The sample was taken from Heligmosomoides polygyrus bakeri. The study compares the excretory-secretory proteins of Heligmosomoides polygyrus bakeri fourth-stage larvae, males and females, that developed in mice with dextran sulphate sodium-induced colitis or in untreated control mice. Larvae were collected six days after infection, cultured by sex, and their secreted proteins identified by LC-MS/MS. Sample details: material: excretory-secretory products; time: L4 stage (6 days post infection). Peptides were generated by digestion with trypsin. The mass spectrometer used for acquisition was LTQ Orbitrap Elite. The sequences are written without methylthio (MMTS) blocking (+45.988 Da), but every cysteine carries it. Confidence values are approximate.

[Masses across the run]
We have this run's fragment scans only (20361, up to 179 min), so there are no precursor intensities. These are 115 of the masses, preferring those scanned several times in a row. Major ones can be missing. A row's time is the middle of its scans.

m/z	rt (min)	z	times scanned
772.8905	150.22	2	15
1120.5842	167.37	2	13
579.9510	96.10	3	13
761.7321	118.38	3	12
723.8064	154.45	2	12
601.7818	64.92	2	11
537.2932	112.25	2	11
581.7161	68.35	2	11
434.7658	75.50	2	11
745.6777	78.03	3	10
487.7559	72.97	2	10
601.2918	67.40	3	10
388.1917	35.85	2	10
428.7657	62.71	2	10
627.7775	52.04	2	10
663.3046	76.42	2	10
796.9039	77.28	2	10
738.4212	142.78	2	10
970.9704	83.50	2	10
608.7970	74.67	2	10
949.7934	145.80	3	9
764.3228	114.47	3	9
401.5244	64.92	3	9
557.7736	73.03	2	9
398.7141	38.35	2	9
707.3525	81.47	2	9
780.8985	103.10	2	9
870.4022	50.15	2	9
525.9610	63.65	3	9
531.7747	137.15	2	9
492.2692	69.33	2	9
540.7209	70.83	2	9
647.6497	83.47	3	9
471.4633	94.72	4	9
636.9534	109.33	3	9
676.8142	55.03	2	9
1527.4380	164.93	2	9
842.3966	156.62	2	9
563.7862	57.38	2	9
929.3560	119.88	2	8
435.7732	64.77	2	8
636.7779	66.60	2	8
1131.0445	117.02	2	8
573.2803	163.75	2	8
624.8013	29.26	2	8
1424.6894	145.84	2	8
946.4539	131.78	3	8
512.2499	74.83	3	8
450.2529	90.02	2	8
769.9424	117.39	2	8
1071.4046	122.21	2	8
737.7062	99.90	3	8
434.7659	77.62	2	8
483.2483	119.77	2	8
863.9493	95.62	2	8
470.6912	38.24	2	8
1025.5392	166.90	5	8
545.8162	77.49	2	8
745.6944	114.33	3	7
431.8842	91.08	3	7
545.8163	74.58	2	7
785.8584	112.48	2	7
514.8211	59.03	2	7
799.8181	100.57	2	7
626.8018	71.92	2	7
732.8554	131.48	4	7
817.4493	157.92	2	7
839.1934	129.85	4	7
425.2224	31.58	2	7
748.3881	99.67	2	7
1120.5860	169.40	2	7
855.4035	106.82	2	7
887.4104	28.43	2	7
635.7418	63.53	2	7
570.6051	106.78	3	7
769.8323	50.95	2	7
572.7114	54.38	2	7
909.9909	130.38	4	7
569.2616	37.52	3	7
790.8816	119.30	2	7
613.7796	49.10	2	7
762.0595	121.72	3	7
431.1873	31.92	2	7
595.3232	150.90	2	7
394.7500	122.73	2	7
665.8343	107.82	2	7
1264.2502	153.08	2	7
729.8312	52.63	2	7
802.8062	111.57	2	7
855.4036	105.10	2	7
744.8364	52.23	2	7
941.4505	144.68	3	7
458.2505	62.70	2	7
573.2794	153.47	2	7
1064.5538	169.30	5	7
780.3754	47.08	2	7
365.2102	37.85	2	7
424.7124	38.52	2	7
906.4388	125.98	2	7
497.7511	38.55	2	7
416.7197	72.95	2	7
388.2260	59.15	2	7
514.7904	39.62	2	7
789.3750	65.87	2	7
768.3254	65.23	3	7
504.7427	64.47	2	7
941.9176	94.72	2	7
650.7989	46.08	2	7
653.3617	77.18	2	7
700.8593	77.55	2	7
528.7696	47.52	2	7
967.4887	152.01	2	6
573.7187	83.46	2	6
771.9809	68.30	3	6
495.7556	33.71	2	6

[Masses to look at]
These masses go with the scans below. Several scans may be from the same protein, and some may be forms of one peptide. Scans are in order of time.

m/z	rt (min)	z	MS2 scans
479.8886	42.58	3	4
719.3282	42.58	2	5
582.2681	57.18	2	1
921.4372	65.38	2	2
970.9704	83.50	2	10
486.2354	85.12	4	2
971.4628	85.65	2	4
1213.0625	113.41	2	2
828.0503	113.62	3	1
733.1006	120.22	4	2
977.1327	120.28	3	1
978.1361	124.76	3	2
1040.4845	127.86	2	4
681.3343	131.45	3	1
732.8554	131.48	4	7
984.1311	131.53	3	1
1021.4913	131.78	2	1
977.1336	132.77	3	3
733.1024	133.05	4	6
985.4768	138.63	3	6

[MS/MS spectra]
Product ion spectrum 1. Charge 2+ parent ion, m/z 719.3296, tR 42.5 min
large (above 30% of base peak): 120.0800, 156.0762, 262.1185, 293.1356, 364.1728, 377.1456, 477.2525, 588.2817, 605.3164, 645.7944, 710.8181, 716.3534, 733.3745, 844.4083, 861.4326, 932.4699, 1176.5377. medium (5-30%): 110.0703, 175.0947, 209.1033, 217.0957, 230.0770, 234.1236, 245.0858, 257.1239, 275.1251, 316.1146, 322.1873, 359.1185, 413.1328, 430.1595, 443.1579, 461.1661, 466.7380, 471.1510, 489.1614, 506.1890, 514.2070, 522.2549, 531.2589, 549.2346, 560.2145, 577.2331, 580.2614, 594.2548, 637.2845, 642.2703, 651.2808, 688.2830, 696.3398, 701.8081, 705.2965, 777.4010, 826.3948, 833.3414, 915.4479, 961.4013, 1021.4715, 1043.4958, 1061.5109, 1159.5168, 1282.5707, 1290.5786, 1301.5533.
Suggested sequence: FNDEAQQQLAHH
Estimated probability: 99%
Source protein: GLOBIN domain-containing protein (HPBE_LOCUS8958, A0A183FNA3)
Peak labels:
  110.07 imm H
  120.08 imm F
  156.08 y1+
  209.10 internal-AH
  230.08 internal-ND
  234.12 a2+
  257.12 internal-QQ
  262.12 b2+
  275.13 y2-H2O+
  293.14 y2+
  316.11 internal-DEA
  322.19 internal-LAH
  359.12 internal-NDE
  364.17 y3+
  377.15 b3+
  430.16 internal-NDEA
  466.74 y8++
  477.25 y4+
  489.16 b4-NH3+
  506.19 b4+
  522.25 y9-H2O++
  531.26 y9++
  580.26 y10-NH3++
  605.32 y5+
  637.28 y11-NH3++
  645.79 y11++
  710.82 parent-NH3++
  716.35 y6-NH3+
  733.37 y6+
  833.34 b7+
  844.41 y7-NH3+
  861.43 y7+
  915.45 y8-NH3+
  932.47 y8+
  961.40 b8+
  1043.50 y9-H2O+
  1061.51 y9+
  1159.52 y10-NH3+
  1176.54 y10+
  1282.57 b11+
  1290.58 y11+

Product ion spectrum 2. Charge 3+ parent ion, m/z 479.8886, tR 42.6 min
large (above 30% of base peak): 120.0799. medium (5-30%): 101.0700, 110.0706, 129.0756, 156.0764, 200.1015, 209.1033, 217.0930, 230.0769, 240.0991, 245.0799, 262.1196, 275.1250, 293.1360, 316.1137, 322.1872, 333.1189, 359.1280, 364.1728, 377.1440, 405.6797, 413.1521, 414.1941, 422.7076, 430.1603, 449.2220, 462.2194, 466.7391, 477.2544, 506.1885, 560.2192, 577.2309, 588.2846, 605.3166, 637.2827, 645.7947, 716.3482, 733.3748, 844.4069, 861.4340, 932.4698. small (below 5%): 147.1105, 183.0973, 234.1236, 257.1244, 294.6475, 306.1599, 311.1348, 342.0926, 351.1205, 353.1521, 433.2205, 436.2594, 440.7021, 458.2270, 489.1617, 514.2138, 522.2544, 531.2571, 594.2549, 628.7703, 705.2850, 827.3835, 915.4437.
Same neutral mass as scan 1, in a different charge state and at about the same time. Shared peaks include scan 1's y4+, y5+, y6+, y7+, y8+, y8++, y9++ and y11++.
Suggested sequence: FNDEAQQQLAHH
Estimated probability: 99%
Source protein: GLOBIN domain-containing protein (HPBE_LOCUS8958, A0A183FNA3)
Peak labels:
  101.07 imm Q
  110.07 imm H
  120.08 imm F
  156.08 y1+
  200.10 internal-AQ
  209.10 internal-AH
  230.08 internal-ND
  234.12 a2+
  257.12 internal-QQ
  262.12 b2+
  275.13 y2-H2O+
  293.14 y2+
  294.65 y5-NH3++
  316.11 internal-DEA
  322.19 internal-LAH
  364.17 y3+
  377.14 b3+
  422.71 y7-NH3++
  430.16 internal-NDEA
  458.23 y8-NH3++
  466.74 y8++
  477.25 y4+
  489.16 b4-NH3+
  506.19 b4+
  522.25 y9-H2O++
  531.26 y9++
  577.23 b5+
  588.28 y5-NH3+
  605.32 y5+
  637.28 y11-NH3++
  645.79 y11++
  705.29 b6+
  716.35 y6-NH3+
  733.37 y6+
  844.41 y7-NH3+
  861.43 y7+
  915.44 y8-NH3+
  932.47 y8+

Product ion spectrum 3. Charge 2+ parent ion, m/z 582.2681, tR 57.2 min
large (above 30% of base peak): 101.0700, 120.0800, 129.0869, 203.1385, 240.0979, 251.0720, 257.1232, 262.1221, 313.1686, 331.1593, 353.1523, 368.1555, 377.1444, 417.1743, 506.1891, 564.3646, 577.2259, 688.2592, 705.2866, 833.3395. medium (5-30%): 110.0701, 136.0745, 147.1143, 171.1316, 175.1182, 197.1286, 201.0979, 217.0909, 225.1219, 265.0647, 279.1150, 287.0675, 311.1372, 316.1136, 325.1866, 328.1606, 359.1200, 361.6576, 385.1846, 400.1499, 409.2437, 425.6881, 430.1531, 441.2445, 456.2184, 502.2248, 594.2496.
Compared with scan 2, the neutral mass is about 274.12 Da lighter. Shared peaks include that scan's b2+, b3+, b4+, b5+ and b6+. Moved by the same mass: that scan's y4+ to 203.14 (y2+ here).
Suggested sequence: FNDEAQQQLA
Estimated probability: 99%
Source protein: GLOBIN domain-containing protein (HPBE_LOCUS8958, A0A183FNA3)
Peak labels:
  101.07 imm Q
  120.08 imm F
  203.14 y2+
  262.12 b2+
  316.11 internal-DEA
  328.16 internal-AQQ
  359.12 internal-NDE
  377.14 b3+
  385.18 internal-QQQ
  441.24 y4-H2O+
  456.22 internal-AQQQ
  506.19 b4+
  577.23 b5+
  688.26 b6-NH3+
  705.29 b6+
  833.34 b7+

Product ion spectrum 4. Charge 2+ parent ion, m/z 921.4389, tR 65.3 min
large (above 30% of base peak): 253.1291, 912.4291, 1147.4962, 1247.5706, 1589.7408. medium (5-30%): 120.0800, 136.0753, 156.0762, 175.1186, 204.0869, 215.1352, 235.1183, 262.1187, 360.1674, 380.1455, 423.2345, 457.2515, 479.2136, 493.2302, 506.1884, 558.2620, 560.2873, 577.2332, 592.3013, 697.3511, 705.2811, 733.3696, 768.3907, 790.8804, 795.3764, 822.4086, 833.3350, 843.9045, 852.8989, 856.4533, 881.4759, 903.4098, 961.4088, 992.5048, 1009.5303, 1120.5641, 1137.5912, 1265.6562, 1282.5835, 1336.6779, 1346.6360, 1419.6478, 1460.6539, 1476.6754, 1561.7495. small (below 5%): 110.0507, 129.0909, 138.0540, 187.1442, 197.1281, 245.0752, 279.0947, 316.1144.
Compared with scan 1, this peptide measures about 404.22 Da heavier. Recurring here: scan 1's b2+, b4+, b7+, b8+, b11+ and y1+. Moved by the same mass: scan 1's y2+ to 697.35 (y6+ here), y3+ to 768.39 (y7+ here), y4+ to 881.48 (y8+ here), y5+ to 1009.53 (y9+ here), y6+ to 1137.59 (y10+ here).
Suggested sequence: FNDEAQQQLAHHGLPH
Estimated probability: 99%
Source protein: GLOBIN domain-containing protein (HPBE_LOCUS8958, A0A183FNA3)
Peak labels:
  120.08 imm F
  156.08 y1+
  235.12 y2-H2O+
  245.08 internal-DE
  253.13 y2+
  262.12 b2+
  316.11 internal-DEA
  423.23 y4+
  506.19 b4+
  560.29 y5+
  577.23 b5+
  697.35 y6+
  705.28 b6+
  733.37 y13++
  768.39 y7+
  790.88 y14++
  795.38 b14++
  833.34 b7+
  843.90 b15++
  881.48 y8+
  912.43 parent-H2O++
  961.41 b8+
  992.50 y9-NH3+
  1009.53 y9+
  1120.56 y10-NH3+
  1137.59 y10+
  1265.66 y11+
  1282.58 b11+
  1336.68 y12+
  1419.65 b12+
  1476.68 b13+
  1561.75 a14+
  1589.74 b14+

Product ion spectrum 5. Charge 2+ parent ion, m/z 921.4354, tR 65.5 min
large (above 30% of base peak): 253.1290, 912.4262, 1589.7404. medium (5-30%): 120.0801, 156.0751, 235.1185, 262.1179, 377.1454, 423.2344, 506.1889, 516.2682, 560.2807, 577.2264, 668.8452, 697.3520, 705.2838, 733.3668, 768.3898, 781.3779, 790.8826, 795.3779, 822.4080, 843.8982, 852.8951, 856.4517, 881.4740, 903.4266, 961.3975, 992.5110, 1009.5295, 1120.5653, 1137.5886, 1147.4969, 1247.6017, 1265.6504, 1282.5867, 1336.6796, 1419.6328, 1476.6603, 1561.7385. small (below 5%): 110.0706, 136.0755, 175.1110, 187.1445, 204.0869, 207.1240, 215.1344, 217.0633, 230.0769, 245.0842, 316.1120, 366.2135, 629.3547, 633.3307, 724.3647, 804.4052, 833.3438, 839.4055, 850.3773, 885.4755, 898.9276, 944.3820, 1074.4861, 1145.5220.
The same precursor as scan 4 and at about the same time. Shared peaks include that scan's y7+, y8+, y9+, y10+, y11+, y12+, y13++ and y14++.
Suggested sequence: FNDEAQQQLAHHGLPH
Estimated probability: 99%
Source protein: GLOBIN domain-containing protein (HPBE_LOCUS8958, A0A183FNA3)
Peak labels:
  110.07 imm H
  120.08 imm F
  156.08 y1+
  230.08 internal-ND
  235.12 y2-H2O+
  253.13 y2+
  262.12 b2+
  316.11 internal-DEA
  366.21 y3+
  377.15 b3+
  423.23 y4+
  506.19 b4+
  577.23 b5+
  633.33 y11++
  668.85 y12++
  697.35 y6+
  705.28 b6+
  724.36 y13-H2O++
  733.37 y13++
  768.39 y7+
  790.88 y14++
  795.38 b14++
  833.34 b7+
  843.90 b15++
  881.47 y8+
  912.43 parent-H2O++
  944.38 b8-NH3+
  961.40 b8+
  992.51 y9-NH3+
  1009.53 y9+
  1074.49 b9+
  1120.57 y10-NH3+
  1137.59 y10+
  1145.52 b10+
  1265.65 y11+
  1282.59 b11+
  1336.68 y12+
  1419.63 b12+
  1476.66 b13+
  1589.74 b14+

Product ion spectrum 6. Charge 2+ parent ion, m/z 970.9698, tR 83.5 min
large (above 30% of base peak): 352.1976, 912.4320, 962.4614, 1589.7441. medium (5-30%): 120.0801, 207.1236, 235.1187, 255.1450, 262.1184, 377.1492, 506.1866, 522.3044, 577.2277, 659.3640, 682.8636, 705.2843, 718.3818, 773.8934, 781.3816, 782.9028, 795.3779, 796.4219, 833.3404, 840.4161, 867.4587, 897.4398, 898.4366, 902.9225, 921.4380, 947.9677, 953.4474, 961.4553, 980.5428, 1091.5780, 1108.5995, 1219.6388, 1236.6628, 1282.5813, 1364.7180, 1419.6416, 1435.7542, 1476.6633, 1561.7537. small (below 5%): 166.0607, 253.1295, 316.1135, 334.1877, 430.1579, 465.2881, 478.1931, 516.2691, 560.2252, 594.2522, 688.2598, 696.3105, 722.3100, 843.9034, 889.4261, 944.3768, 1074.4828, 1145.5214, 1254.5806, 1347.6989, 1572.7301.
Compared with scan 4, this peptide measures about 99.06 Da heavier. Shared peaks include that scan's b6+, b7+, b11+, b12+, b13+, b14+, b14++ and b15++. Shifted by that mass: scan 4's y1+ to 255.15 (y2+ here), y2+ to 352.20 (y3+ here), y4+ to 522.30 (y5+ here), y5+ to 659.36 (y6+ here), y6+ to 796.42 (y7+ here).
Suggested sequence: FNDEAQQQLAHHGLPHV
Estimated probability: 99%
Source protein: GLOBIN domain-containing protein (HPBE_LOCUS8958, A0A183FNA3)
Peak labels:
  120.08 imm F
  207.12 internal-PH-CO
  235.12 internal-PH
  255.15 y2+
  262.12 b2+
  316.11 internal-DEA
  334.19 y3-H2O+
  352.20 y3+
  377.15 b3+
  430.16 internal-NDEA
  478.19 a4+
  506.19 b4+
  522.30 y5+
  577.23 b5+
  659.36 y6+
  682.86 y12++
  688.26 b6-NH3+
  705.28 b6+
  718.38 y13++
  773.89 y14-H2O++
  782.90 y14++
  795.38 b14++
  796.42 y7+
  833.34 b7+
  840.42 y15++
  843.90 b15++
  867.46 y8+
  897.44 y16++
  912.43 b16++
  944.38 b8-NH3+
  962.46 parent-NH3++
  980.54 y9+
  1074.48 b9+
  1091.58 y10-NH3+
  1108.60 y10+
  1145.52 b10+
  1219.64 y11-NH3+
  1236.66 y11+
  1254.58 a11+
  1282.58 b11+
  1347.70 y12-NH3+
  1364.72 y12+
  1419.64 b12+
  1435.75 y13+
  1476.66 b13+
  1561.75 a14+
  1572.73 b14-NH3+
  1589.74 b14+

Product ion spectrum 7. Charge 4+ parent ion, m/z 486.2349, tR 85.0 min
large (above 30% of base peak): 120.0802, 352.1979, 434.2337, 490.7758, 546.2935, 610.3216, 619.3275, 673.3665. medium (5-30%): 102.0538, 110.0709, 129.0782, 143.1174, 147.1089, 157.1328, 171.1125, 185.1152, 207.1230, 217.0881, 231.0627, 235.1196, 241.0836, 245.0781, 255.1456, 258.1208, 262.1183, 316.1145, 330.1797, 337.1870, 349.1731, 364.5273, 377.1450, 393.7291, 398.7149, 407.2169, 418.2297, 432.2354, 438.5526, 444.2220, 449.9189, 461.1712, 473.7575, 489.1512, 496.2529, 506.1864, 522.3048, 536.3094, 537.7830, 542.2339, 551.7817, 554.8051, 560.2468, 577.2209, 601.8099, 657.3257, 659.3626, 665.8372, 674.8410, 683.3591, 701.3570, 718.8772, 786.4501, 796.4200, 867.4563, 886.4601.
Compared with scan 6, this peptide measures about 0.99 Da heavier. The peaks in common include that scan's b4+, b5+, y2+, y3+, y5+, y6+, y7+ and y8+. Shifted by that mass, divided by the ion's charge: that scan's y12++ to 683.36, y13++ to 718.88.
Suggested sequence: FNDEAQQ[Deamidated]QLAHHGLPHV
Estimated probability: 80%
Other possibilities: FNDEAQQQ[Deamidated]LAHHGLPHV, probability 10%; FNDEAQ[Deamidated]QQLAHHGLPHV, probability 10%
Source protein: GLOBIN domain-containing protein (HPBE_LOCUS8958, A0A183FNA3)
Peak labels for the first candidate:
  102.05 imm E
  110.07 imm H
  120.08 imm F
  143.12 internal-GL-CO
  171.11 internal-GL
  207.12 internal-PH-CO
  235.12 internal-PH
  245.08 internal-DE
  255.15 y2+
  262.12 b2+
  316.11 internal-DEA
  330.18 y6++
  352.20 y3+
  377.15 b3+
  398.71 y7++
  434.23 y8++
  490.78 y9++
  506.19 b4+
  522.30 y5+
  546.29 y10-NH3++
  554.81 y10++
  577.22 b5+
  619.33 y11++
  659.36 y6+
  674.84 y12-NH3++
  683.36 y12++
  718.88 y13++
  796.42 y7+
  867.46 y8+

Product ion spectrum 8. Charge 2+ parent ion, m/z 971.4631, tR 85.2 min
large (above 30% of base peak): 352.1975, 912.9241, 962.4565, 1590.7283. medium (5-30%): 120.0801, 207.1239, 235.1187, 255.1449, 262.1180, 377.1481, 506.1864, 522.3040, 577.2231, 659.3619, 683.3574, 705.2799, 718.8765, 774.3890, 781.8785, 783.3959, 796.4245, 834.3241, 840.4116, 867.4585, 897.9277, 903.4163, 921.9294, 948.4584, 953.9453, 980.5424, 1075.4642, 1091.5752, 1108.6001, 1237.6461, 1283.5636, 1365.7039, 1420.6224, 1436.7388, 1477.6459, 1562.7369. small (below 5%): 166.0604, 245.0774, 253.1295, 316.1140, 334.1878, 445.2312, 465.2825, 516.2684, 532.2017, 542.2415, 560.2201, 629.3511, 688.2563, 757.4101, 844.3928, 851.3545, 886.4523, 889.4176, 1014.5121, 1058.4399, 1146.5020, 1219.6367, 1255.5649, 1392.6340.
Compared with scan 6, this peptide measures about 0.99 Da heavier. Recurring here: scan 6's y2+, y3+, y5+, y6+, y7+, y8+, y9+ and y10+. Shifted by that mass: scan 6's b7+ to 834.32, b9+ to 1075.46, b10+ to 1146.50, b11+ to 1283.56, b12+ to 1420.62.
Suggested sequence: FNDEAQQ[Deamidated]QLAHHGLPHV
Estimated probability: 98%
Source protein: GLOBIN domain-containing protein (HPBE_LOCUS8958, A0A183FNA3)
Peak labels:
  120.08 imm F
  207.12 internal-PH-CO
  235.12 internal-PH
  245.08 internal-DE
  255.14 y2+
  262.12 b2+
  316.11 internal-DEA
  334.19 y3-H2O+
  352.20 y3+
  377.15 b3+
  445.23 internal-HHGL
  465.28 y4+
  506.19 b4+
  522.30 y5+
  577.22 b5+
  659.36 y6+
  683.36 y12++
  688.26 b6-NH3+
  705.28 b6+
  718.88 y13++
  774.39 y14-H2O++
  783.40 y14++
  796.42 y7+
  834.32 b7+
  844.39 b15++
  867.46 y8+
  889.42 y16-NH3++
  897.93 y16++
  912.92 b16++
  962.46 parent-H2O++
  980.54 y9+
  1058.44 b9-NH3+
  1075.46 b9+
  1091.58 y10-NH3+
  1108.60 y10+
  1146.50 b10+
  1237.65 y11+
  1255.56 a11+
  1283.56 b11+
  1365.70 y12+
  1392.63 a12+
  1420.62 b12+
  1436.74 y13+
  1477.65 b13+
  1562.74 a14+
  1590.73 b14+

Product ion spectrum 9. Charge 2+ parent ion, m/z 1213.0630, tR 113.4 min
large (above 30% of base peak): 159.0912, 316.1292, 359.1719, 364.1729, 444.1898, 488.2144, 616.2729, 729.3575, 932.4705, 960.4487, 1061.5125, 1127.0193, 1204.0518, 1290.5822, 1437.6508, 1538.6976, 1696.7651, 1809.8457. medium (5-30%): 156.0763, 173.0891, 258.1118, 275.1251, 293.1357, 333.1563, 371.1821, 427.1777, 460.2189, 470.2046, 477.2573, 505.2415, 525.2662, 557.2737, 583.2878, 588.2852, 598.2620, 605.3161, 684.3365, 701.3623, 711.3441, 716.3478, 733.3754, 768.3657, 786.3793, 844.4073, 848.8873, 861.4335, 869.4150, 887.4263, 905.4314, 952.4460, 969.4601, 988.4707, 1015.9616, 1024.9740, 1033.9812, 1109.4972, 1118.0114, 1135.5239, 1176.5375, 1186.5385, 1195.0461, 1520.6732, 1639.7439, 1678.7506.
Relative to scan 1, the neutral mass is about 987.47 Da heavier. The peaks in common include that scan's y4+, y5+, y6+, y7+, y8+, y9+, y10+ and y11+.
Suggested sequence: TAWEQLGTTFNDEAQQQLAHH
Estimated probability: 99%
Source protein: GLOBIN domain-containing protein (HPBE_LOCUS8958, A0A183FNA3)
Peak labels:
  156.08 y1+
  159.09 imm W
  275.13 y2-H2O+
  293.14 y2+
  316.13 internal-WE
  359.17 b3+
  364.17 y3+
  444.19 internal-WEQ
  460.22 a4+
  470.20 b4-H2O+
  477.26 y4+
  488.21 b4+
  557.27 internal-WEQL
  588.29 y5-NH3+
  598.26 b5-H2O+
  605.32 y5+
  616.27 b5+
  701.36 a6+
  711.34 b6-H2O+
  716.35 y6-NH3+
  729.36 b6+
  733.38 y6+
  768.37 b7-H2O+
  786.38 b7+
  844.41 y7-NH3+
  848.89 y15++
  861.43 y7+
  869.42 b8-H2O+
  887.43 b8+
  905.43 y16++
  932.47 y8+
  960.45 y17-H2O++
  969.46 y17++
  988.47 b9+
  1024.97 y18-H2O++
  1033.98 y18++
  1061.51 y9+
  1118.01 y19-H2O++
  1127.02 y19++
  1176.54 y10+
  1204.05 parent-H2O++
  1290.58 y11+
  1437.65 y12+
  1538.70 y13+
  1639.74 y14+
  1678.75 y15-H2O+
  1696.77 y15+
  1809.85 y16+

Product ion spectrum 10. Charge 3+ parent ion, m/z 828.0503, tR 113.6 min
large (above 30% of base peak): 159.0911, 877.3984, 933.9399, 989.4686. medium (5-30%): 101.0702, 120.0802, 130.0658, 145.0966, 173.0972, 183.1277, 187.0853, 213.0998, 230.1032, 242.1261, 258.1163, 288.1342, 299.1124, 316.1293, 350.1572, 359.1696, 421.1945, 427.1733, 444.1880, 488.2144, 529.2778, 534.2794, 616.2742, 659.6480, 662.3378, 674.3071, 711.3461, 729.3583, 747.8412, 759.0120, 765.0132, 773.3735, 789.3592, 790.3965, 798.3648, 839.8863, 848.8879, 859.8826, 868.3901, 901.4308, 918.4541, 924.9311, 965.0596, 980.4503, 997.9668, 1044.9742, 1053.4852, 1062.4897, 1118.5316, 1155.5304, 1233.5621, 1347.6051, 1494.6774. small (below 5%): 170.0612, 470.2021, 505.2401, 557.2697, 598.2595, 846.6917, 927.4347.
Compared with scan 9, this peptide measures about 57.02 Da heavier. Recurring here: scan 9's b3+, b4+, b5+ and b6+. Shifted by that mass: that scan's y1+ to 213.10 (y2+ here), y2+ to 350.16 (y3+ here), y3+ to 421.19 (y4+ here), y4+ to 534.28 (y5+ here), y5+ to 662.34 (y6+ here).
Suggested sequence: TAWEQLGTTFNDEAQQQLAHHG
Estimated probability: 99%
Source protein: GLOBIN domain-containing protein (HPBE_LOCUS8958, A0A183FNA3)
Peak labels:
  101.07 imm Q
  120.08 imm F
  145.10 a2+
  159.09 imm W
  213.10 y2+
  288.13 internal-WE-CO
  316.13 internal-WE
  350.16 y3+
  359.17 b3+
  421.19 y4+
  444.19 internal-WEQ
  470.20 b4-H2O+
  488.21 b4+
  534.28 y5+
  557.27 internal-WEQL
  598.26 b5-H2O+
  616.27 b5+
  662.34 y6+
  674.31 y12++
  711.35 b6-H2O+
  729.36 b6+
  747.84 y13++
  773.37 y7-NH3+
  789.36 y14-H2O++
  790.40 y7+
  798.36 y14++
  839.89 y15-H2O++
  848.89 y15++
  868.39 y16-H2O++
  877.40 y16++
  901.43 y8-NH3+
  918.45 y8+
  924.93 y17-H2O++
  933.94 y17++
  997.97 y18++
  1053.49 y19-H2O++
  1062.49 y19++
  1118.53 y10+
  1155.53 y20++
  1233.56 y11+
  1347.61 y12+
  1494.68 y13+

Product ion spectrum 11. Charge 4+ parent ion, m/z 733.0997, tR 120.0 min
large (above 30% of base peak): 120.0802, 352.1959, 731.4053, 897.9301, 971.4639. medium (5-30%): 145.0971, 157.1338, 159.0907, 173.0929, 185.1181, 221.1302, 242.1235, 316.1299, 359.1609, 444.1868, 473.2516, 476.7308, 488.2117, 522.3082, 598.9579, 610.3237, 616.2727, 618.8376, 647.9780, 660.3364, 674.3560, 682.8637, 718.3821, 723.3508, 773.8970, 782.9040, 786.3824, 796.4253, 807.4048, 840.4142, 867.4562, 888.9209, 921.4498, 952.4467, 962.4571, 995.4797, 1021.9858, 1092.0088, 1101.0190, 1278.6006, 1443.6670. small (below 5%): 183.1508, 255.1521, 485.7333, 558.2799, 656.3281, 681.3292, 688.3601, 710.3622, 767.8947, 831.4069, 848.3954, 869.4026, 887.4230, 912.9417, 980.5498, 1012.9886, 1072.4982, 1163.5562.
Compared with scan 8, this peptide measures about 987.46 Da heavier. Shared peaks include scan 8's y3+, y5+, y7+, y8+, y9+ and y16++.
Suggested sequence: TAWEQLGTTFN[Deamidated]DEAQQQLAHHGLPHV
Estimated probability: 99%
Source protein: GLOBIN domain-containing protein (HPBE_LOCUS8958, A0A183FNA3)
Peak labels:
  120.08 imm F
  145.10 a2+
  159.09 imm W
  173.09 b2+
  316.13 internal-WE
  352.20 y3+
  444.19 internal-WEQ
  488.21 b4+
  522.31 y5+
  598.96 y16+++
  610.32 y11-NH3++
  616.27 b5+
  618.84 y11++
  647.98 y17+++
  674.36 y12-NH3++
  682.86 y12++
  718.38 y13++
  773.90 y14-H2O++
  782.90 y14++
  786.38 b7+
  796.43 y7+
  831.41 y15-H2O++
  840.41 y15++
  867.46 y8+
  869.40 b8-H2O+
  887.42 b8+
  888.92 y16-H2O++
  897.93 y16++
  962.46 y17-H2O++
  971.46 y17++
  980.55 y9+
  1012.99 y18-H2O++
  1021.99 y18++
  1072.50 y19++
  1092.01 y20-H2O++
  1101.02 y20++

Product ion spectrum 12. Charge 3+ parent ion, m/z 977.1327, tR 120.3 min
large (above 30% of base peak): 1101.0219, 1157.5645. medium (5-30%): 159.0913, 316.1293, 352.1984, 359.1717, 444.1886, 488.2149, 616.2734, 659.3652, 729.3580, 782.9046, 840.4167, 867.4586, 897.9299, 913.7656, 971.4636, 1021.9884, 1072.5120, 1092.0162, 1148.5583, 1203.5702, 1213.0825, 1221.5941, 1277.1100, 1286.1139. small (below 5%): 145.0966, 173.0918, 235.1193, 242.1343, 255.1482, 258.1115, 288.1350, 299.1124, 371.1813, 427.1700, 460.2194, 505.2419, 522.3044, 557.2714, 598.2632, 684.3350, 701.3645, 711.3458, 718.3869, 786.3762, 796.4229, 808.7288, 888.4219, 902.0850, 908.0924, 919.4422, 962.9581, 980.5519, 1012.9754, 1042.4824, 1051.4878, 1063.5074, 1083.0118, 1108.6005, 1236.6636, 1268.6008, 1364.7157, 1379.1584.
Same neutral mass as scan 11, at another charge and at about the same time. The peaks in common include that scan's y13++, y14++, y15++, y16++, y17++, y18++, y19++ and y20++.
Suggested sequence: TAWEQLGTTFN[Deamidated]DEAQQQLAHHGLPHV
Estimated probability: 98%
Source protein: GLOBIN domain-containing protein (HPBE_LOCUS8958, A0A183FNA3)
Peak labels:
  145.10 a2+
  159.09 imm W
  173.09 b2+
  235.12 internal-PH
  255.15 y2+
  288.14 internal-WE-CO
  316.13 internal-WE
  352.20 y3+
  359.17 b3+
  444.19 internal-WEQ
  460.22 a4+
  488.21 b4+
  522.30 y5+
  557.27 internal-WEQL
  598.26 b5-H2O+
  616.27 b5+
  659.37 y6+
  701.36 a6+
  711.35 b6-H2O+
  718.39 y13++
  729.36 b6+
  782.90 y14++
  786.38 b7+
  796.42 y7+
  840.42 y15++
  867.46 y8+
  897.93 y16++
  962.96 y17-NH3++
  971.46 y17++
  980.55 y9+
  1012.98 y18-H2O++
  1021.99 y18++
  1063.51 y19-H2O++
  1072.51 y19++
  1092.02 y20-H2O++
  1101.02 y20++
  1108.60 y10+
  1148.56 y21-H2O++
  1157.56 y21++
  1213.08 y22-NH3++
  1221.59 y22++
  1236.66 y11+
  1277.11 y23-H2O++
  1286.11 y23++
  1364.72 y12+
  1379.16 y24++

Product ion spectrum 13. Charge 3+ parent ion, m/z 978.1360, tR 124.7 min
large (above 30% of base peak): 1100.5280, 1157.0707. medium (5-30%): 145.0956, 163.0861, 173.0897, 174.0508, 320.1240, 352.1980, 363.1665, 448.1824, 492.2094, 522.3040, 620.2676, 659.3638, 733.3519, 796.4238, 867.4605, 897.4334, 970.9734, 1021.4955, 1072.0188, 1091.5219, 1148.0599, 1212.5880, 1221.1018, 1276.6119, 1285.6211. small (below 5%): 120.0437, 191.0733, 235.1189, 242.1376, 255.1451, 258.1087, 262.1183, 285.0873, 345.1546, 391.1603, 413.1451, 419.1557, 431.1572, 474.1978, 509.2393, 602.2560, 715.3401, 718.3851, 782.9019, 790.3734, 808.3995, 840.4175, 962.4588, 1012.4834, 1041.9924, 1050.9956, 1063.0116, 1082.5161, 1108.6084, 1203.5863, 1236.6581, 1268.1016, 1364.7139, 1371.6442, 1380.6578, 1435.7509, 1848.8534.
Against scan 12, this peptide measures about 3.01 Da heavier. Shared peaks include that scan's y7+, y8+, y10+, y11+, y12+, y13++, y14++ and y15++. Shifted by that mass, divided by the ion's charge: scan 12's y24++ to 1380.66.
Suggested sequence: TAW[Trp->Kynurenin]EQLGTTFNDEAQQQLAHHGLPHV
Estimated probability: 90%
Source protein: GLOBIN domain-containing protein (HPBE_LOCUS8958, A0A183FNA3)
Peak labels:
  145.10 a2+
  173.09 b2+
  235.12 internal-PH
  255.15 y2+
  258.11 internal-EQ
  262.12 internal-AW[Trp->Kynurenin]
  320.12 internal-W[Trp->Kynurenin]E
  345.15 b3-H2O+
  352.20 y3+
  363.17 b3+
  391.16 internal-AW[Trp->Kynurenin]E
  448.18 internal-W[Trp->Kynurenin]EQ
  474.20 b4-H2O+
  492.21 b4+
  522.30 y5+
  602.26 b5-H2O+
  620.27 b5+
  659.36 y6+
  715.34 b6-H2O+
  718.39 y13++
  733.35 b6+
  782.90 y14++
  790.37 b7+
  796.42 y7+
  840.42 y15++
  867.46 y8+
  897.43 y16++
  962.46 y17-NH3++
  970.97 y17++
  1012.48 y18-H2O++
  1021.50 y18++
  1063.01 y19-H2O++
  1072.02 y19++
  1091.52 y20-H2O++
  1100.53 y20++
  1108.61 y10+
  1148.06 y21-H2O++
  1157.07 y21++
  1212.59 y22-NH3++
  1221.10 y22++
  1236.66 y11+
  1276.61 y23-H2O++
  1285.62 y23++
  1364.71 y12+
  1371.64 y24-H2O++
  1380.66 y24++
  1435.75 y13+

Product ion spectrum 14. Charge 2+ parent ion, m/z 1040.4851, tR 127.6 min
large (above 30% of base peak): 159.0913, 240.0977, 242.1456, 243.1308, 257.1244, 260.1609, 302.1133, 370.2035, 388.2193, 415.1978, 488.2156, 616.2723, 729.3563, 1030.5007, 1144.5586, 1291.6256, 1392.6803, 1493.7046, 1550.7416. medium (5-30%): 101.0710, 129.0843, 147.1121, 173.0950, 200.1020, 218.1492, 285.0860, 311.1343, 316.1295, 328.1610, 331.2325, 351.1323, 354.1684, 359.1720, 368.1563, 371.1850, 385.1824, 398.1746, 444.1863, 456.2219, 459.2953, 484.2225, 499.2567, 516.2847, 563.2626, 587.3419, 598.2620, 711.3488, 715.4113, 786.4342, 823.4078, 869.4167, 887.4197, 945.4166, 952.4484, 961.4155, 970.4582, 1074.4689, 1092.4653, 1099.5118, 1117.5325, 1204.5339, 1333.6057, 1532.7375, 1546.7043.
Against scan 9, the neutral mass is about 345.16 Da lighter. The peaks in common include that scan's b3+, b4+, b5+, b6+ and b8+. Moved by the same mass: scan 9's y5+ to 260.16 (y2+ here), y6+ to 388.22 (y3+ here), y7+ to 516.28 (y4+ here), y11+ to 945.42 (y8+ here).
Suggested sequence: TAWEQLGTTFNDEAQQQL
Estimated probability: 99%
Source protein: GLOBIN domain-containing protein (HPBE_LOCUS8958, A0A183FNA3)
Peak labels:
  101.07 imm Q
  159.09 imm W
  173.10 b2+
  243.13 y2-NH3+
  260.16 y2+
  328.16 internal-AQQ
  359.17 b3+
  385.18 internal-QQQ
  388.22 y3+
  444.19 internal-WEQ
  456.22 internal-AQQQ
  488.22 b4+
  499.26 y4-NH3+
  516.28 y4+
  598.26 b5-H2O+
  616.27 b5+
  711.35 b6-H2O+
  729.36 b6+
  869.42 b8-H2O+
  887.42 b8+
  945.42 y8+
  970.46 b9-H2O+
  1117.53 b10-H2O+
  1333.61 y12-H2O+

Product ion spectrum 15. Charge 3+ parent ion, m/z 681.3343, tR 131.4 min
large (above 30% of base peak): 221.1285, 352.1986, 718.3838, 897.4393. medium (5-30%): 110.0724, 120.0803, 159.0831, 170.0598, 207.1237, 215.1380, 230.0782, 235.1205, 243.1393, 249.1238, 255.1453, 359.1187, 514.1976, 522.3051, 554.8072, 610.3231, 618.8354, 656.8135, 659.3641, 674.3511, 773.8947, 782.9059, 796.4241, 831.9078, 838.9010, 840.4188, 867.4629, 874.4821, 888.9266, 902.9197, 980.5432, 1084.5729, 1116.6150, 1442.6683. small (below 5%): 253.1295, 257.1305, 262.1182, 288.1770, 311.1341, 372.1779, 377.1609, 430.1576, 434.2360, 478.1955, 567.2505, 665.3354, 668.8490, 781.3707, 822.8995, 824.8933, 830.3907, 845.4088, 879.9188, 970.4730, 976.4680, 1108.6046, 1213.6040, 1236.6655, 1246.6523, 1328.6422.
Compared with scan 6, this peptide measures about 101.06 Da heavier. The peaks in common include scan 6's y8+, y9+, y10+, y11+, y13++, y14++, y15++ and y16++. Moved by the same mass: scan 6's b3+ to 478.20 (b4+ here).
Suggested sequence: TFNDEAQQQLAHHGLPHV
Estimated probability: 99%
Source protein: GLOBIN domain-containing protein (HPBE_LOCUS8958, A0A183FNA3)
Peak labels:
  110.07 imm H
  120.08 imm F
  207.12 internal-PH-CO
  221.13 a2+
  230.08 internal-ND
  235.12 internal-PH
  249.12 b2+
  255.15 y2+
  262.12 internal-FN
  352.20 y3+
  359.12 internal-NDE
  430.16 internal-NDEA
  434.24 y8++
  478.20 b4+
  522.31 y5+
  554.81 y10++
  610.32 y11-NH3++
  618.84 y11++
  659.36 y6+
  674.35 y12-NH3++
  718.38 y13++
  773.89 y14-H2O++
  782.91 y14++
  796.42 y7+
  831.91 y15-NH3++
  840.42 y15++
  867.46 y8+
  888.93 y16-NH3++
  897.44 y16++
  980.54 y9+
  1108.60 y10+
  1236.67 y11+

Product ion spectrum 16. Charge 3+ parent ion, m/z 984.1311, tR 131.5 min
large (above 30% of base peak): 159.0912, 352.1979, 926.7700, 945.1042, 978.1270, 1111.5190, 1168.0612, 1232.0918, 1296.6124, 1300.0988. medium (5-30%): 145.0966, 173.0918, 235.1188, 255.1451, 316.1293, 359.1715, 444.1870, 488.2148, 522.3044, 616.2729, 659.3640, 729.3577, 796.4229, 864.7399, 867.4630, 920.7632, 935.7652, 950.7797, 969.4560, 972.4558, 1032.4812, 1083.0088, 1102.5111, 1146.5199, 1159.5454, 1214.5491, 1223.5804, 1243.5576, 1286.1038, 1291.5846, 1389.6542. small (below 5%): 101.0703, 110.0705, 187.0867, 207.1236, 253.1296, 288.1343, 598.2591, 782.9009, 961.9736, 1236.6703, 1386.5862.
Relative to scan 13, this peptide measures about 17.99 Da heavier. Shared peaks include scan 13's y2+, y3+, y5+, y6+, y7+, y8+, y11+ and y14++. Moved by the same mass, divided by the ion's charge: scan 13's y24++ to 1389.65.
Suggested sequence: TAWEQLGTTFNDEAQQQLAHHGLPHV, carrying a sodium ion in place of a proton (+21.982 Da) at an undetermined site
Estimated probability: 90%
Source protein: GLOBIN domain-containing protein (HPBE_LOCUS8958, A0A183FNA3)
Peak labels:
  101.07 imm Q
  110.07 imm H
  145.10 a2+
  159.09 imm W
  173.09 b2+
  207.12 internal-PH-CO
  235.12 internal-PH
  255.15 y2+
  288.13 internal-WE-CO
  316.13 internal-WE
  352.20 y3+
  359.17 b3+
  444.19 internal-WEQ
  488.21 b4+
  522.30 y5+
  598.26 b5-H2O+
  616.27 b5+
  659.36 y6+
  729.36 b6+
  782.90 y14++
  796.42 y7+
  864.74 y23+++
  867.46 y8+
  926.77 y24+++
  978.13 parent-H2O+++
  1032.48 y18++
  1083.01 y19++
  1102.51 y20-H2O++
  1111.52 y20++
  1146.52 b20++
  1159.55 y21-NH3++
  1168.06 y21++
  1223.58 y22-NH3++
  1232.09 y22++
  1236.67 y11+
  1243.56 b22++
  1291.58 b23-NH3++
  1296.61 y23++
  1300.10 b23++
  1386.59 b12+
  1389.65 y24++

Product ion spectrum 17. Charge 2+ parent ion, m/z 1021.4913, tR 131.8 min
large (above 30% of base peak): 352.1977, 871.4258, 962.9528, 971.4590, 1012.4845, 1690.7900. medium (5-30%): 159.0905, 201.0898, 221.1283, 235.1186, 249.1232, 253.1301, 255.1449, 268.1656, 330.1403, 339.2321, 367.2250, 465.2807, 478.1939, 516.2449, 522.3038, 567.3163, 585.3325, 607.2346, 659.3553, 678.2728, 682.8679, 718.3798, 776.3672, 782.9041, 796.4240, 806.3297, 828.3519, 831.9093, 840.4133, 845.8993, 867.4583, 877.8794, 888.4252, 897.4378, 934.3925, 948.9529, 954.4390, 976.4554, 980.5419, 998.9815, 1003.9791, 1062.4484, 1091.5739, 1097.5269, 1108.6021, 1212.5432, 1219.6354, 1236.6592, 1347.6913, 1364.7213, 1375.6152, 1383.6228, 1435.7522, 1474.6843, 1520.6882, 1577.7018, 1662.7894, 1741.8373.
The same neutral mass as scan 15, in a different charge state and at about the same time. The peaks in common include that scan's y8+, y9+, y10+, y11+, y13++, y14++, y15++ and y16++.
Suggested sequence: TFNDEAQQQLAHHGLPHV
Estimated probability: 99%
Source protein: GLOBIN domain-containing protein (HPBE_LOCUS8958, A0A183FNA3)
Peak labels:
  221.13 a2+
  235.12 internal-PH
  249.12 b2+
  255.14 y2+
  268.17 internal-GLP
  352.20 y3+
  465.28 y4+
  478.19 b4+
  522.30 y5+
  607.23 b5+
  659.36 y6+
  678.27 b6+
  682.87 y12++
  718.38 y13++
  782.90 y14++
  796.42 y7+
  806.33 b7+
  831.91 y15-NH3++
  840.41 y15++
  845.90 b15++
  867.46 y8+
  888.43 y16-H2O++
  897.44 y16++
  934.39 b8+
  954.44 b17-NH3++
  962.95 b17++
  980.54 y9+
  1012.48 parent-H2O++
  1062.45 b9+
  1091.57 y10-NH3+
  1108.60 y10+
  1219.64 y11-NH3+
  1236.66 y11+
  1347.69 y12-NH3+
  1364.72 y12+
  1383.62 b12+
  1435.75 y13+
  1520.69 b13+
  1577.70 b14+
  1662.79 y15-NH3+
  1690.79 b15+

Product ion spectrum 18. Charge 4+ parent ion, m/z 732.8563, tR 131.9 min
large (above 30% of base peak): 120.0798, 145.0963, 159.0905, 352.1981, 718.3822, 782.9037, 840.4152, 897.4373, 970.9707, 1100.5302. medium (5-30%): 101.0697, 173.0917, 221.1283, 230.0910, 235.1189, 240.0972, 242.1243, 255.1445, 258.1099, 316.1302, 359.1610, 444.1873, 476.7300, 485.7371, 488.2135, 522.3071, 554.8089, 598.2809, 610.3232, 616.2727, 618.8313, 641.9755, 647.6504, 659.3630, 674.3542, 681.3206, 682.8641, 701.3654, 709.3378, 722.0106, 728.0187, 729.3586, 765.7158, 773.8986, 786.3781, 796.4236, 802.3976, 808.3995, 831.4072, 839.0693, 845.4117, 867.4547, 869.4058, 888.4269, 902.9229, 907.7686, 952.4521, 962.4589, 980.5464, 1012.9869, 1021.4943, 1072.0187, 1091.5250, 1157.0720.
Compared with scan 11, the neutral mass is about 0.97 Da lighter. The peaks in common include scan 11's y7+, y8+, y9+, y11++, y12++, y13++, y14++ and y15++. Moved by the same mass, divided by the ion's charge: scan 11's y16++ to 897.44, y17++ to 970.97, y17+++ to 647.65, y18++ to 1021.49, y19++ to 1072.02.
Suggested sequence: TAWEQLGTTFNDEAQQQLAHHGLPHV
Estimated probability: 99%
Source protein: GLOBIN domain-containing protein (HPBE_LOCUS8958, A0A183FNA3)
Peak labels:
  101.07 imm Q
  120.08 imm F
  145.10 a2+
  159.09 imm W
  173.09 b2+
  235.12 internal-PH
  240.10 internal-EQ-H2O
  255.14 y2+
  258.11 internal-EQ
  316.13 internal-WE
  352.20 y3+
  444.19 internal-WEQ
  488.21 b4+
  522.31 y5+
  554.81 y10++
  610.32 y11-NH3++
  616.27 b5+
  618.83 y11++
  647.65 y17+++
  659.36 y6+
  674.35 y12-NH3++
  682.86 y12++
  701.37 a6+
  718.38 y13++
  729.36 b6+
  773.90 y14-H2O++
  782.90 y14++
  786.38 b7+
  796.42 y7+
  831.41 y15-H2O++
  840.42 y15++
  867.45 y8+
  888.43 y16-H2O++
  897.44 y16++
  962.46 y17-NH3++
  970.97 y17++
  980.55 y9+
  1012.99 y18-NH3++
  1021.49 y18++
  1072.02 y19++
  1091.53 y20-H2O++
  1100.53 y20++
  1157.07 y21++

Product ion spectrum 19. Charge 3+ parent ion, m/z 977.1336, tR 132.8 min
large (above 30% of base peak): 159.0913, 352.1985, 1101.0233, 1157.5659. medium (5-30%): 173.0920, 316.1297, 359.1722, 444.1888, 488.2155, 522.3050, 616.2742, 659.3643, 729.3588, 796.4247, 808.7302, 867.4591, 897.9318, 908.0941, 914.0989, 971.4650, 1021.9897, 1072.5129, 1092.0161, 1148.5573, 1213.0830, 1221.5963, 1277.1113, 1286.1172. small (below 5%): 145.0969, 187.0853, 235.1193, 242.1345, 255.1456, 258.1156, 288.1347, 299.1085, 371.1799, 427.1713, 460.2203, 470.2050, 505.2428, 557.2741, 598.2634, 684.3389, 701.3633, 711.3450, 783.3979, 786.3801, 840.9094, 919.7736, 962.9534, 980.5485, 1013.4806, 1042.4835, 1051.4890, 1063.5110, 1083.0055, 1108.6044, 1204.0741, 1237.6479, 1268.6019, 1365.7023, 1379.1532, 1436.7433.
Same precursor as scan 12, but 12 min later. A modification may sit on another residue here, which would move the fragments between the two sites. Shared peaks include scan 12's y17++, y18++, y19++, y20++, y21++, y22++, y23++ and y24++.
Suggested sequence: TAWEQLGTTFNDEAQQ[Deamidated]QLAHHGLPHV
Estimated probability: 85%
Other possibilities: TAWEQLGTTFNDEAQ[Deamidated]QQLAHHGLPHV, probability 5%
Source protein: GLOBIN domain-containing protein (HPBE_LOCUS8958, A0A183FNA3)
Peak labels for the first candidate:
  145.10 a2+
  159.09 imm W
  173.09 b2+
  235.12 internal-PH
  255.15 y2+
  288.13 internal-WE-CO
  316.13 internal-WE
  352.20 y3+
  359.17 b3+
  444.19 internal-WEQ
  460.22 a4+
  470.21 b4-H2O+
  488.22 b4+
  522.31 y5+
  557.27 internal-WEQL
  598.26 b5-H2O+
  616.27 b5+
  659.36 y6+
  701.36 a6+
  711.35 b6-H2O+
  729.36 b6+
  783.40 y14++
  786.38 b7+
  796.42 y7+
  840.91 y15++
  867.46 y8+
  897.93 y16++
  919.77 y24+++
  962.95 y17-NH3++
  971.47 y17++
  980.55 y9+
  1013.48 y18-NH3++
  1021.99 y18++
  1063.51 y19-H2O++
  1072.51 y19++
  1092.02 y20-H2O++
  1101.02 y20++
  1108.60 y10+
  1148.56 y21-H2O++
  1157.57 y21++
  1213.08 y22-NH3++
  1221.60 y22++
  1237.65 y11+
  1277.11 y23-H2O++
  1286.12 y23++
  1365.70 y12+
  1379.15 y24++
  1436.74 y13+

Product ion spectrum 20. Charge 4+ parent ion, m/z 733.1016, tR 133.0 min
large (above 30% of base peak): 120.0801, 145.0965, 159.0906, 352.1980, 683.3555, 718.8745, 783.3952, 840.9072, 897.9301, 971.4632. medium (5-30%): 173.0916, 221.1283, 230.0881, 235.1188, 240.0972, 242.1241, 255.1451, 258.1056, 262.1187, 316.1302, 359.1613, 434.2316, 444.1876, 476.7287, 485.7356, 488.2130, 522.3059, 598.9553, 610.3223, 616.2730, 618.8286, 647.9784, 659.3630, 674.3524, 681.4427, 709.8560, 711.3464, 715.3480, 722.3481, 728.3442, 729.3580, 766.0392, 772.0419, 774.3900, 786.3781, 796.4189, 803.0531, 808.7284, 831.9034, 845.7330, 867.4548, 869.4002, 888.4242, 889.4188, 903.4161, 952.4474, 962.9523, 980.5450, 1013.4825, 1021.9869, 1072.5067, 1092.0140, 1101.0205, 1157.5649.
Same neutral mass as scan 12, in a different charge state, but 13 min later. A modification may sit on another residue here, which would move the fragments between the two sites. Recurring here: that scan's y8+, y9+, y16++, y17++, y18++, y19++, y20++ and y21++.
Suggested sequence: TAWEQLGTTFNDEAQ[Deamidated]QQLAHHGLPHV
Estimated probability: 70%
Other possibilities: TAWEQLGTTFNDEAQQ[Deamidated]QLAHHGLPHV, probability 15%; TAWEQLGTTFNDEAQQQ[Deamidated]LAHHGLPHV, probability 10%
Source protein: GLOBIN domain-containing protein (HPBE_LOCUS8958, A0A183FNA3)
Peak labels for the first candidate:
  120.08 imm F
  145.10 a2+
  159.09 imm W
  173.09 b2+
  235.12 internal-PH
  255.15 y2+
  262.12 internal-FN
  316.13 internal-WE
  352.20 y3+
  434.23 y8++
  444.19 internal-WEQ
  488.21 b4+
  522.31 y5+
  598.96 y16+++
  610.32 y11-NH3++
  616.27 b5+
  618.83 y11++
  647.98 y17+++
  659.36 y6+
  683.36 y12++
  711.35 b6-H2O+
  715.35 y19+++
  718.87 y13++
  729.36 b6+
  772.04 y21+++
  774.39 y14-H2O++
  783.40 y14++
  786.38 b7+
  796.42 y7+
  831.90 y15-H2O++
  840.91 y15++
  867.45 y8+
  889.42 y16-NH3++
  897.93 y16++
  962.95 y17-NH3++
  971.46 y17++
  980.55 y9+
  1013.48 y18-NH3++
  1021.99 y18++
  1072.51 y19++
  1092.01 y20-H2O++
  1101.02 y20++
  1157.56 y21++

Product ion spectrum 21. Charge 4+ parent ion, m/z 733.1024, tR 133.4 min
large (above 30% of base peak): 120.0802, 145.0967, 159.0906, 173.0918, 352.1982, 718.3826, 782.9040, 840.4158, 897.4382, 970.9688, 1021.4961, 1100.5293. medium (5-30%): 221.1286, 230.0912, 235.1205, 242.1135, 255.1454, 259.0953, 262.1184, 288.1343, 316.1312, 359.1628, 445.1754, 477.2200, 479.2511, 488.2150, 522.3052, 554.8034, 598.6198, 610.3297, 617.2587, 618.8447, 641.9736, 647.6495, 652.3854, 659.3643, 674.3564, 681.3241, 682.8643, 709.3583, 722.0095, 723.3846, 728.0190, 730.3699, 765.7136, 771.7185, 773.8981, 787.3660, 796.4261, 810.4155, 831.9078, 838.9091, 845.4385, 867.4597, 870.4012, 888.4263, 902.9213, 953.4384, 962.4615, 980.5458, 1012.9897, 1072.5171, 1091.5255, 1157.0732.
Same neutral mass as scan 19, in a different charge state. A modification may sit on another residue here, which would move the fragments between the two sites. The peaks in common include scan 19's b4+, y2+, y3+, y5+, y6+, y7+, y8+ and y9+.
Suggested sequence: TAWEQ[Deamidated]LGTTFNDEAQQQLAHHGLPHV
Estimated probability: 98%
Source protein: GLOBIN domain-containing protein (HPBE_LOCUS8958, A0A183FNA3)
Peak labels:
  120.08 imm F
  145.10 a2+
  159.09 imm W
  173.09 b2+
  235.12 internal-PH
  255.15 y2+
  262.12 internal-FN
  288.13 internal-WE-CO
  316.13 internal-WE
  352.20 y3+
  445.18 internal-WEQ[Deamidated]
  479.25 y13+++
  488.22 b4+
  522.31 y5+
  554.80 y10++
  598.62 y16+++
  610.33 y11-NH3++
  617.26 b5+
  647.65 y17+++
  659.36 y6+
  674.36 y12-NH3++
  681.32 y18+++
  682.86 y12++
  718.38 y13++
  771.72 y21+++
  773.90 y14-H2O++
  782.90 y14++
  787.37 b7+
  796.43 y7+
  831.91 y15-NH3++
  840.42 y15++
  867.46 y8+
  870.40 b8-H2O+
  897.44 y16++
  962.46 y17-NH3++
  970.97 y17++
  980.55 y9+
  1012.99 y18-NH3++
  1021.50 y18++
  1091.53 y20-H2O++
  1100.53 y20++
  1157.07 y21++

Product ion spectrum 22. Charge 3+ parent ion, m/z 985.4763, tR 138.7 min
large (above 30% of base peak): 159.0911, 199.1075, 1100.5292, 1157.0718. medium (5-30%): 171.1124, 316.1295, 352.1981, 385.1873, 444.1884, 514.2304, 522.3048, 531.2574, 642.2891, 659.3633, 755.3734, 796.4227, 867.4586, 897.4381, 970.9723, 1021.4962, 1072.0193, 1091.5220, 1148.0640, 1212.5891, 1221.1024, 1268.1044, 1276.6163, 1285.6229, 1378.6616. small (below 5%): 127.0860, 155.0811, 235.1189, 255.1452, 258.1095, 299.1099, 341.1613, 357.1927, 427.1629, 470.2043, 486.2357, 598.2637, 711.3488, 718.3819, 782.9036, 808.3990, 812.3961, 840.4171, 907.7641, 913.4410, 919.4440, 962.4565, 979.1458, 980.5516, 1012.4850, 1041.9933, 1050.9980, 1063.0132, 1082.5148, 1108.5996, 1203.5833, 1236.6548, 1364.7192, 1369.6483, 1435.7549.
Against scan 18, this peptide measures about 26.01 Da heavier. Shared peaks include scan 18's y14++, y15++, y16++, y17++, y18++, y19++, y20++ and y21++. Shifted by that mass: that scan's b2+ to 199.11, b4+ to 514.23, b5+ to 642.29, b6+ to 755.37, b7+ to 812.40.
Suggested sequence: [Delta:H(2)C(2)]-TAWEQLGTTFNDEAQQQLAHHGLPHV
Estimated probability: 90%
Source protein: GLOBIN domain-containing protein (HPBE_LOCUS8958, A0A183FNA3)
Peak labels:
  159.09 imm W
  171.11 a2+
  199.11 b2+
  235.12 internal-PH
  255.15 y2+
  258.11 internal-EQ
  316.13 internal-WE
  352.20 y3+
  357.19 a3+
  385.19 b3+
  444.19 internal-WEQ
  486.24 a4+
  514.23 b4+
  522.30 y5+
  642.29 b5+
  659.36 y6+
  718.38 y13++
  755.37 b6+
  782.90 y14++
  796.42 y7+
  812.40 b7+
  840.42 y15++
  867.46 y8+
  897.44 y16++
  913.44 b8+
  919.44 y24+++
  962.46 y17-NH3++
  970.97 y17++
  980.55 y9+
  1012.49 y18-H2O++
  1021.50 y18++
  1063.01 y19-H2O++
  1072.02 y19++
  1091.52 y20-H2O++
  1100.53 y20++
  1108.60 y10+
  1148.06 y21-H2O++
  1157.07 y21++
  1212.59 y22-NH3++
  1221.10 y22++
  1236.65 y11+
  1276.62 y23-H2O++
  1285.62 y23++
  1364.72 y12+
  1369.65 y24-H2O++
  1378.66 y24++
  1435.75 y13+

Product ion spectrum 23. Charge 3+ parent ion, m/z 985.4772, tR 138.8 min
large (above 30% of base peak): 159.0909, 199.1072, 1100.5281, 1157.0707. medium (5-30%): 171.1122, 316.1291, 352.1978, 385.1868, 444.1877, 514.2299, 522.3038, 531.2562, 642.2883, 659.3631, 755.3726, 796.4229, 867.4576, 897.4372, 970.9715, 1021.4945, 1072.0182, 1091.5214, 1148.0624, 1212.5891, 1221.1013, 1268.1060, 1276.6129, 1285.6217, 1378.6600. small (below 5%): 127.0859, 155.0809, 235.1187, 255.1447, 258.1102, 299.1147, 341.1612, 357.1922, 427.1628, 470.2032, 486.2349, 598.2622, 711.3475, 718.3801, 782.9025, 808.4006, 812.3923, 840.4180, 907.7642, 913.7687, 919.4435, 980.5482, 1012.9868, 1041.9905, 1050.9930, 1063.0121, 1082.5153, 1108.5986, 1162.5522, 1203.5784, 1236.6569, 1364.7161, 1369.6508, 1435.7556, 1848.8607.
Same precursor as scan 22 and at about the same time. The peaks in common include scan 22's y18++, y19++, y20++, y21++, y22++, y23++, y24++ and y24+++.
Suggested sequence: [Delta:H(2)C(2)]-TAWEQLGTTFNDEAQQQLAHHGLPHV
Estimated probability: 85%
Source protein: GLOBIN domain-containing protein (HPBE_LOCUS8958, A0A183FNA3)
Peak labels:
  159.09 imm W
  171.11 a2+
  199.11 b2+
  235.12 internal-PH
  255.14 y2+
  258.11 internal-EQ
  316.13 internal-WE
  352.20 y3+
  357.19 a3+
  385.19 b3+
  444.19 internal-WEQ
  486.23 a4+
  514.23 b4+
  522.30 y5+
  642.29 b5+
  659.36 y6+
  718.38 y13++
  755.37 b6+
  782.90 y14++
  796.42 y7+
  812.39 b7+
  840.42 y15++
  867.46 y8+
  897.44 y16++
  919.44 y24+++
  970.97 y17++
  980.55 y9+
  1012.99 y18-NH3++
  1021.49 y18++
  1063.01 y19-H2O++
  1072.02 y19++
  1091.52 y20-H2O++
  1100.53 y20++
  1108.60 y10+
  1148.06 y21-H2O++
  1157.07 y21++
  1212.59 y22-NH3++
  1221.10 y22++
  1236.66 y11+
  1276.61 y23-H2O++
  1285.62 y23++
  1364.72 y12+
  1369.65 y24-H2O++
  1378.66 y24++
  1435.76 y13+

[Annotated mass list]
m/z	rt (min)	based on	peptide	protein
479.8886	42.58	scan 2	FNDEAQQQLAHH	GLOBIN domain-containing protein (A0A183FNA3)
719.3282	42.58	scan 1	FNDEAQQQLAHH	GLOBIN domain-containing protein (A0A183FNA3)
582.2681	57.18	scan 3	FNDEAQQQLA	GLOBIN domain-containing protein (A0A183FNA3)
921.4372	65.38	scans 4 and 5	FNDEAQQQLAHHGLPH	GLOBIN domain-containing protein (A0A183FNA3)
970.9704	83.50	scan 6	FNDEAQQQLAHHGLPHV	GLOBIN domain-containing protein (A0A183FNA3)
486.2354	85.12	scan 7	FNDEAQQ[Deamidated]QLAHHGLPHV (site uncertain)	GLOBIN domain-containing protein (A0A183FNA3)
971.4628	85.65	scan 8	FNDEAQQ[Deamidated]QLAHHGLPHV	GLOBIN domain-containing protein (A0A183FNA3)
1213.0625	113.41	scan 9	TAWEQLGTTFNDEAQQQLAHH	GLOBIN domain-containing protein (A0A183FNA3)
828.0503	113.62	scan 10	TAWEQLGTTFNDEAQQQLAHHG	GLOBIN domain-containing protein (A0A183FNA3)
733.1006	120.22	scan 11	TAWEQLGTTFN[Deamidated]DEAQQQLAHHGLPHV	GLOBIN domain-containing protein (A0A183FNA3)
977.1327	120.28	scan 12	TAWEQLGTTFN[Deamidated]DEAQQQLAHHGLPHV	GLOBIN domain-containing protein (A0A183FNA3)
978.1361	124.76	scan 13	TAW[Trp->Kynurenin]EQLGTTFNDEAQQQLAHHGLPHV	GLOBIN domain-containing protein (A0A183FNA3)
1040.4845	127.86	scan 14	TAWEQLGTTFNDEAQQQL	GLOBIN domain-containing protein (A0A183FNA3)
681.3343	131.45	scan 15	TFNDEAQQQLAHHGLPHV	GLOBIN domain-containing protein (A0A183FNA3)
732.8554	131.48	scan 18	TAWEQLGTTFNDEAQQQLAHHGLPHV	GLOBIN domain-containing protein (A0A183FNA3)
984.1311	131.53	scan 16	TAWEQLGTTFNDEAQQQLAHHGLPHV and a sodium ion in place of a proton (+21.982 Da), position not fixed by the fragments	GLOBIN domain-containing protein (A0A183FNA3)
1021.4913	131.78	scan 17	TFNDEAQQQLAHHGLPHV	GLOBIN domain-containing protein (A0A183FNA3)
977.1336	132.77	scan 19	TAWEQLGTTFNDEAQQ[Deamidated]QLAHHGLPHV (site uncertain)	GLOBIN domain-containing protein (A0A183FNA3)
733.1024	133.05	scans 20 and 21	TAWEQ[Deamidated]LGTTFNDEAQQQLAHHGLPHV	GLOBIN domain-containing protein (A0A183FNA3)
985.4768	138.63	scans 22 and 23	[Delta:H(2)C(2)]-TAWEQLGTTFNDEAQQQLAHHGLPHV	GLOBIN domain-containing protein (A0A183FNA3)

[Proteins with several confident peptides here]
- Scans 1, 2, 3, 4, 5, 6, 7, 8, 9, 10, 11, 12, 13, 14, 15, 16, 17, 18, 19, 20, 21, 22 and 23: 9 peptides of GLOBIN domain-containing protein (HPBE_LOCUS8958, A0A183FNA3). These scans cover residues 151-176 of its 176 residues.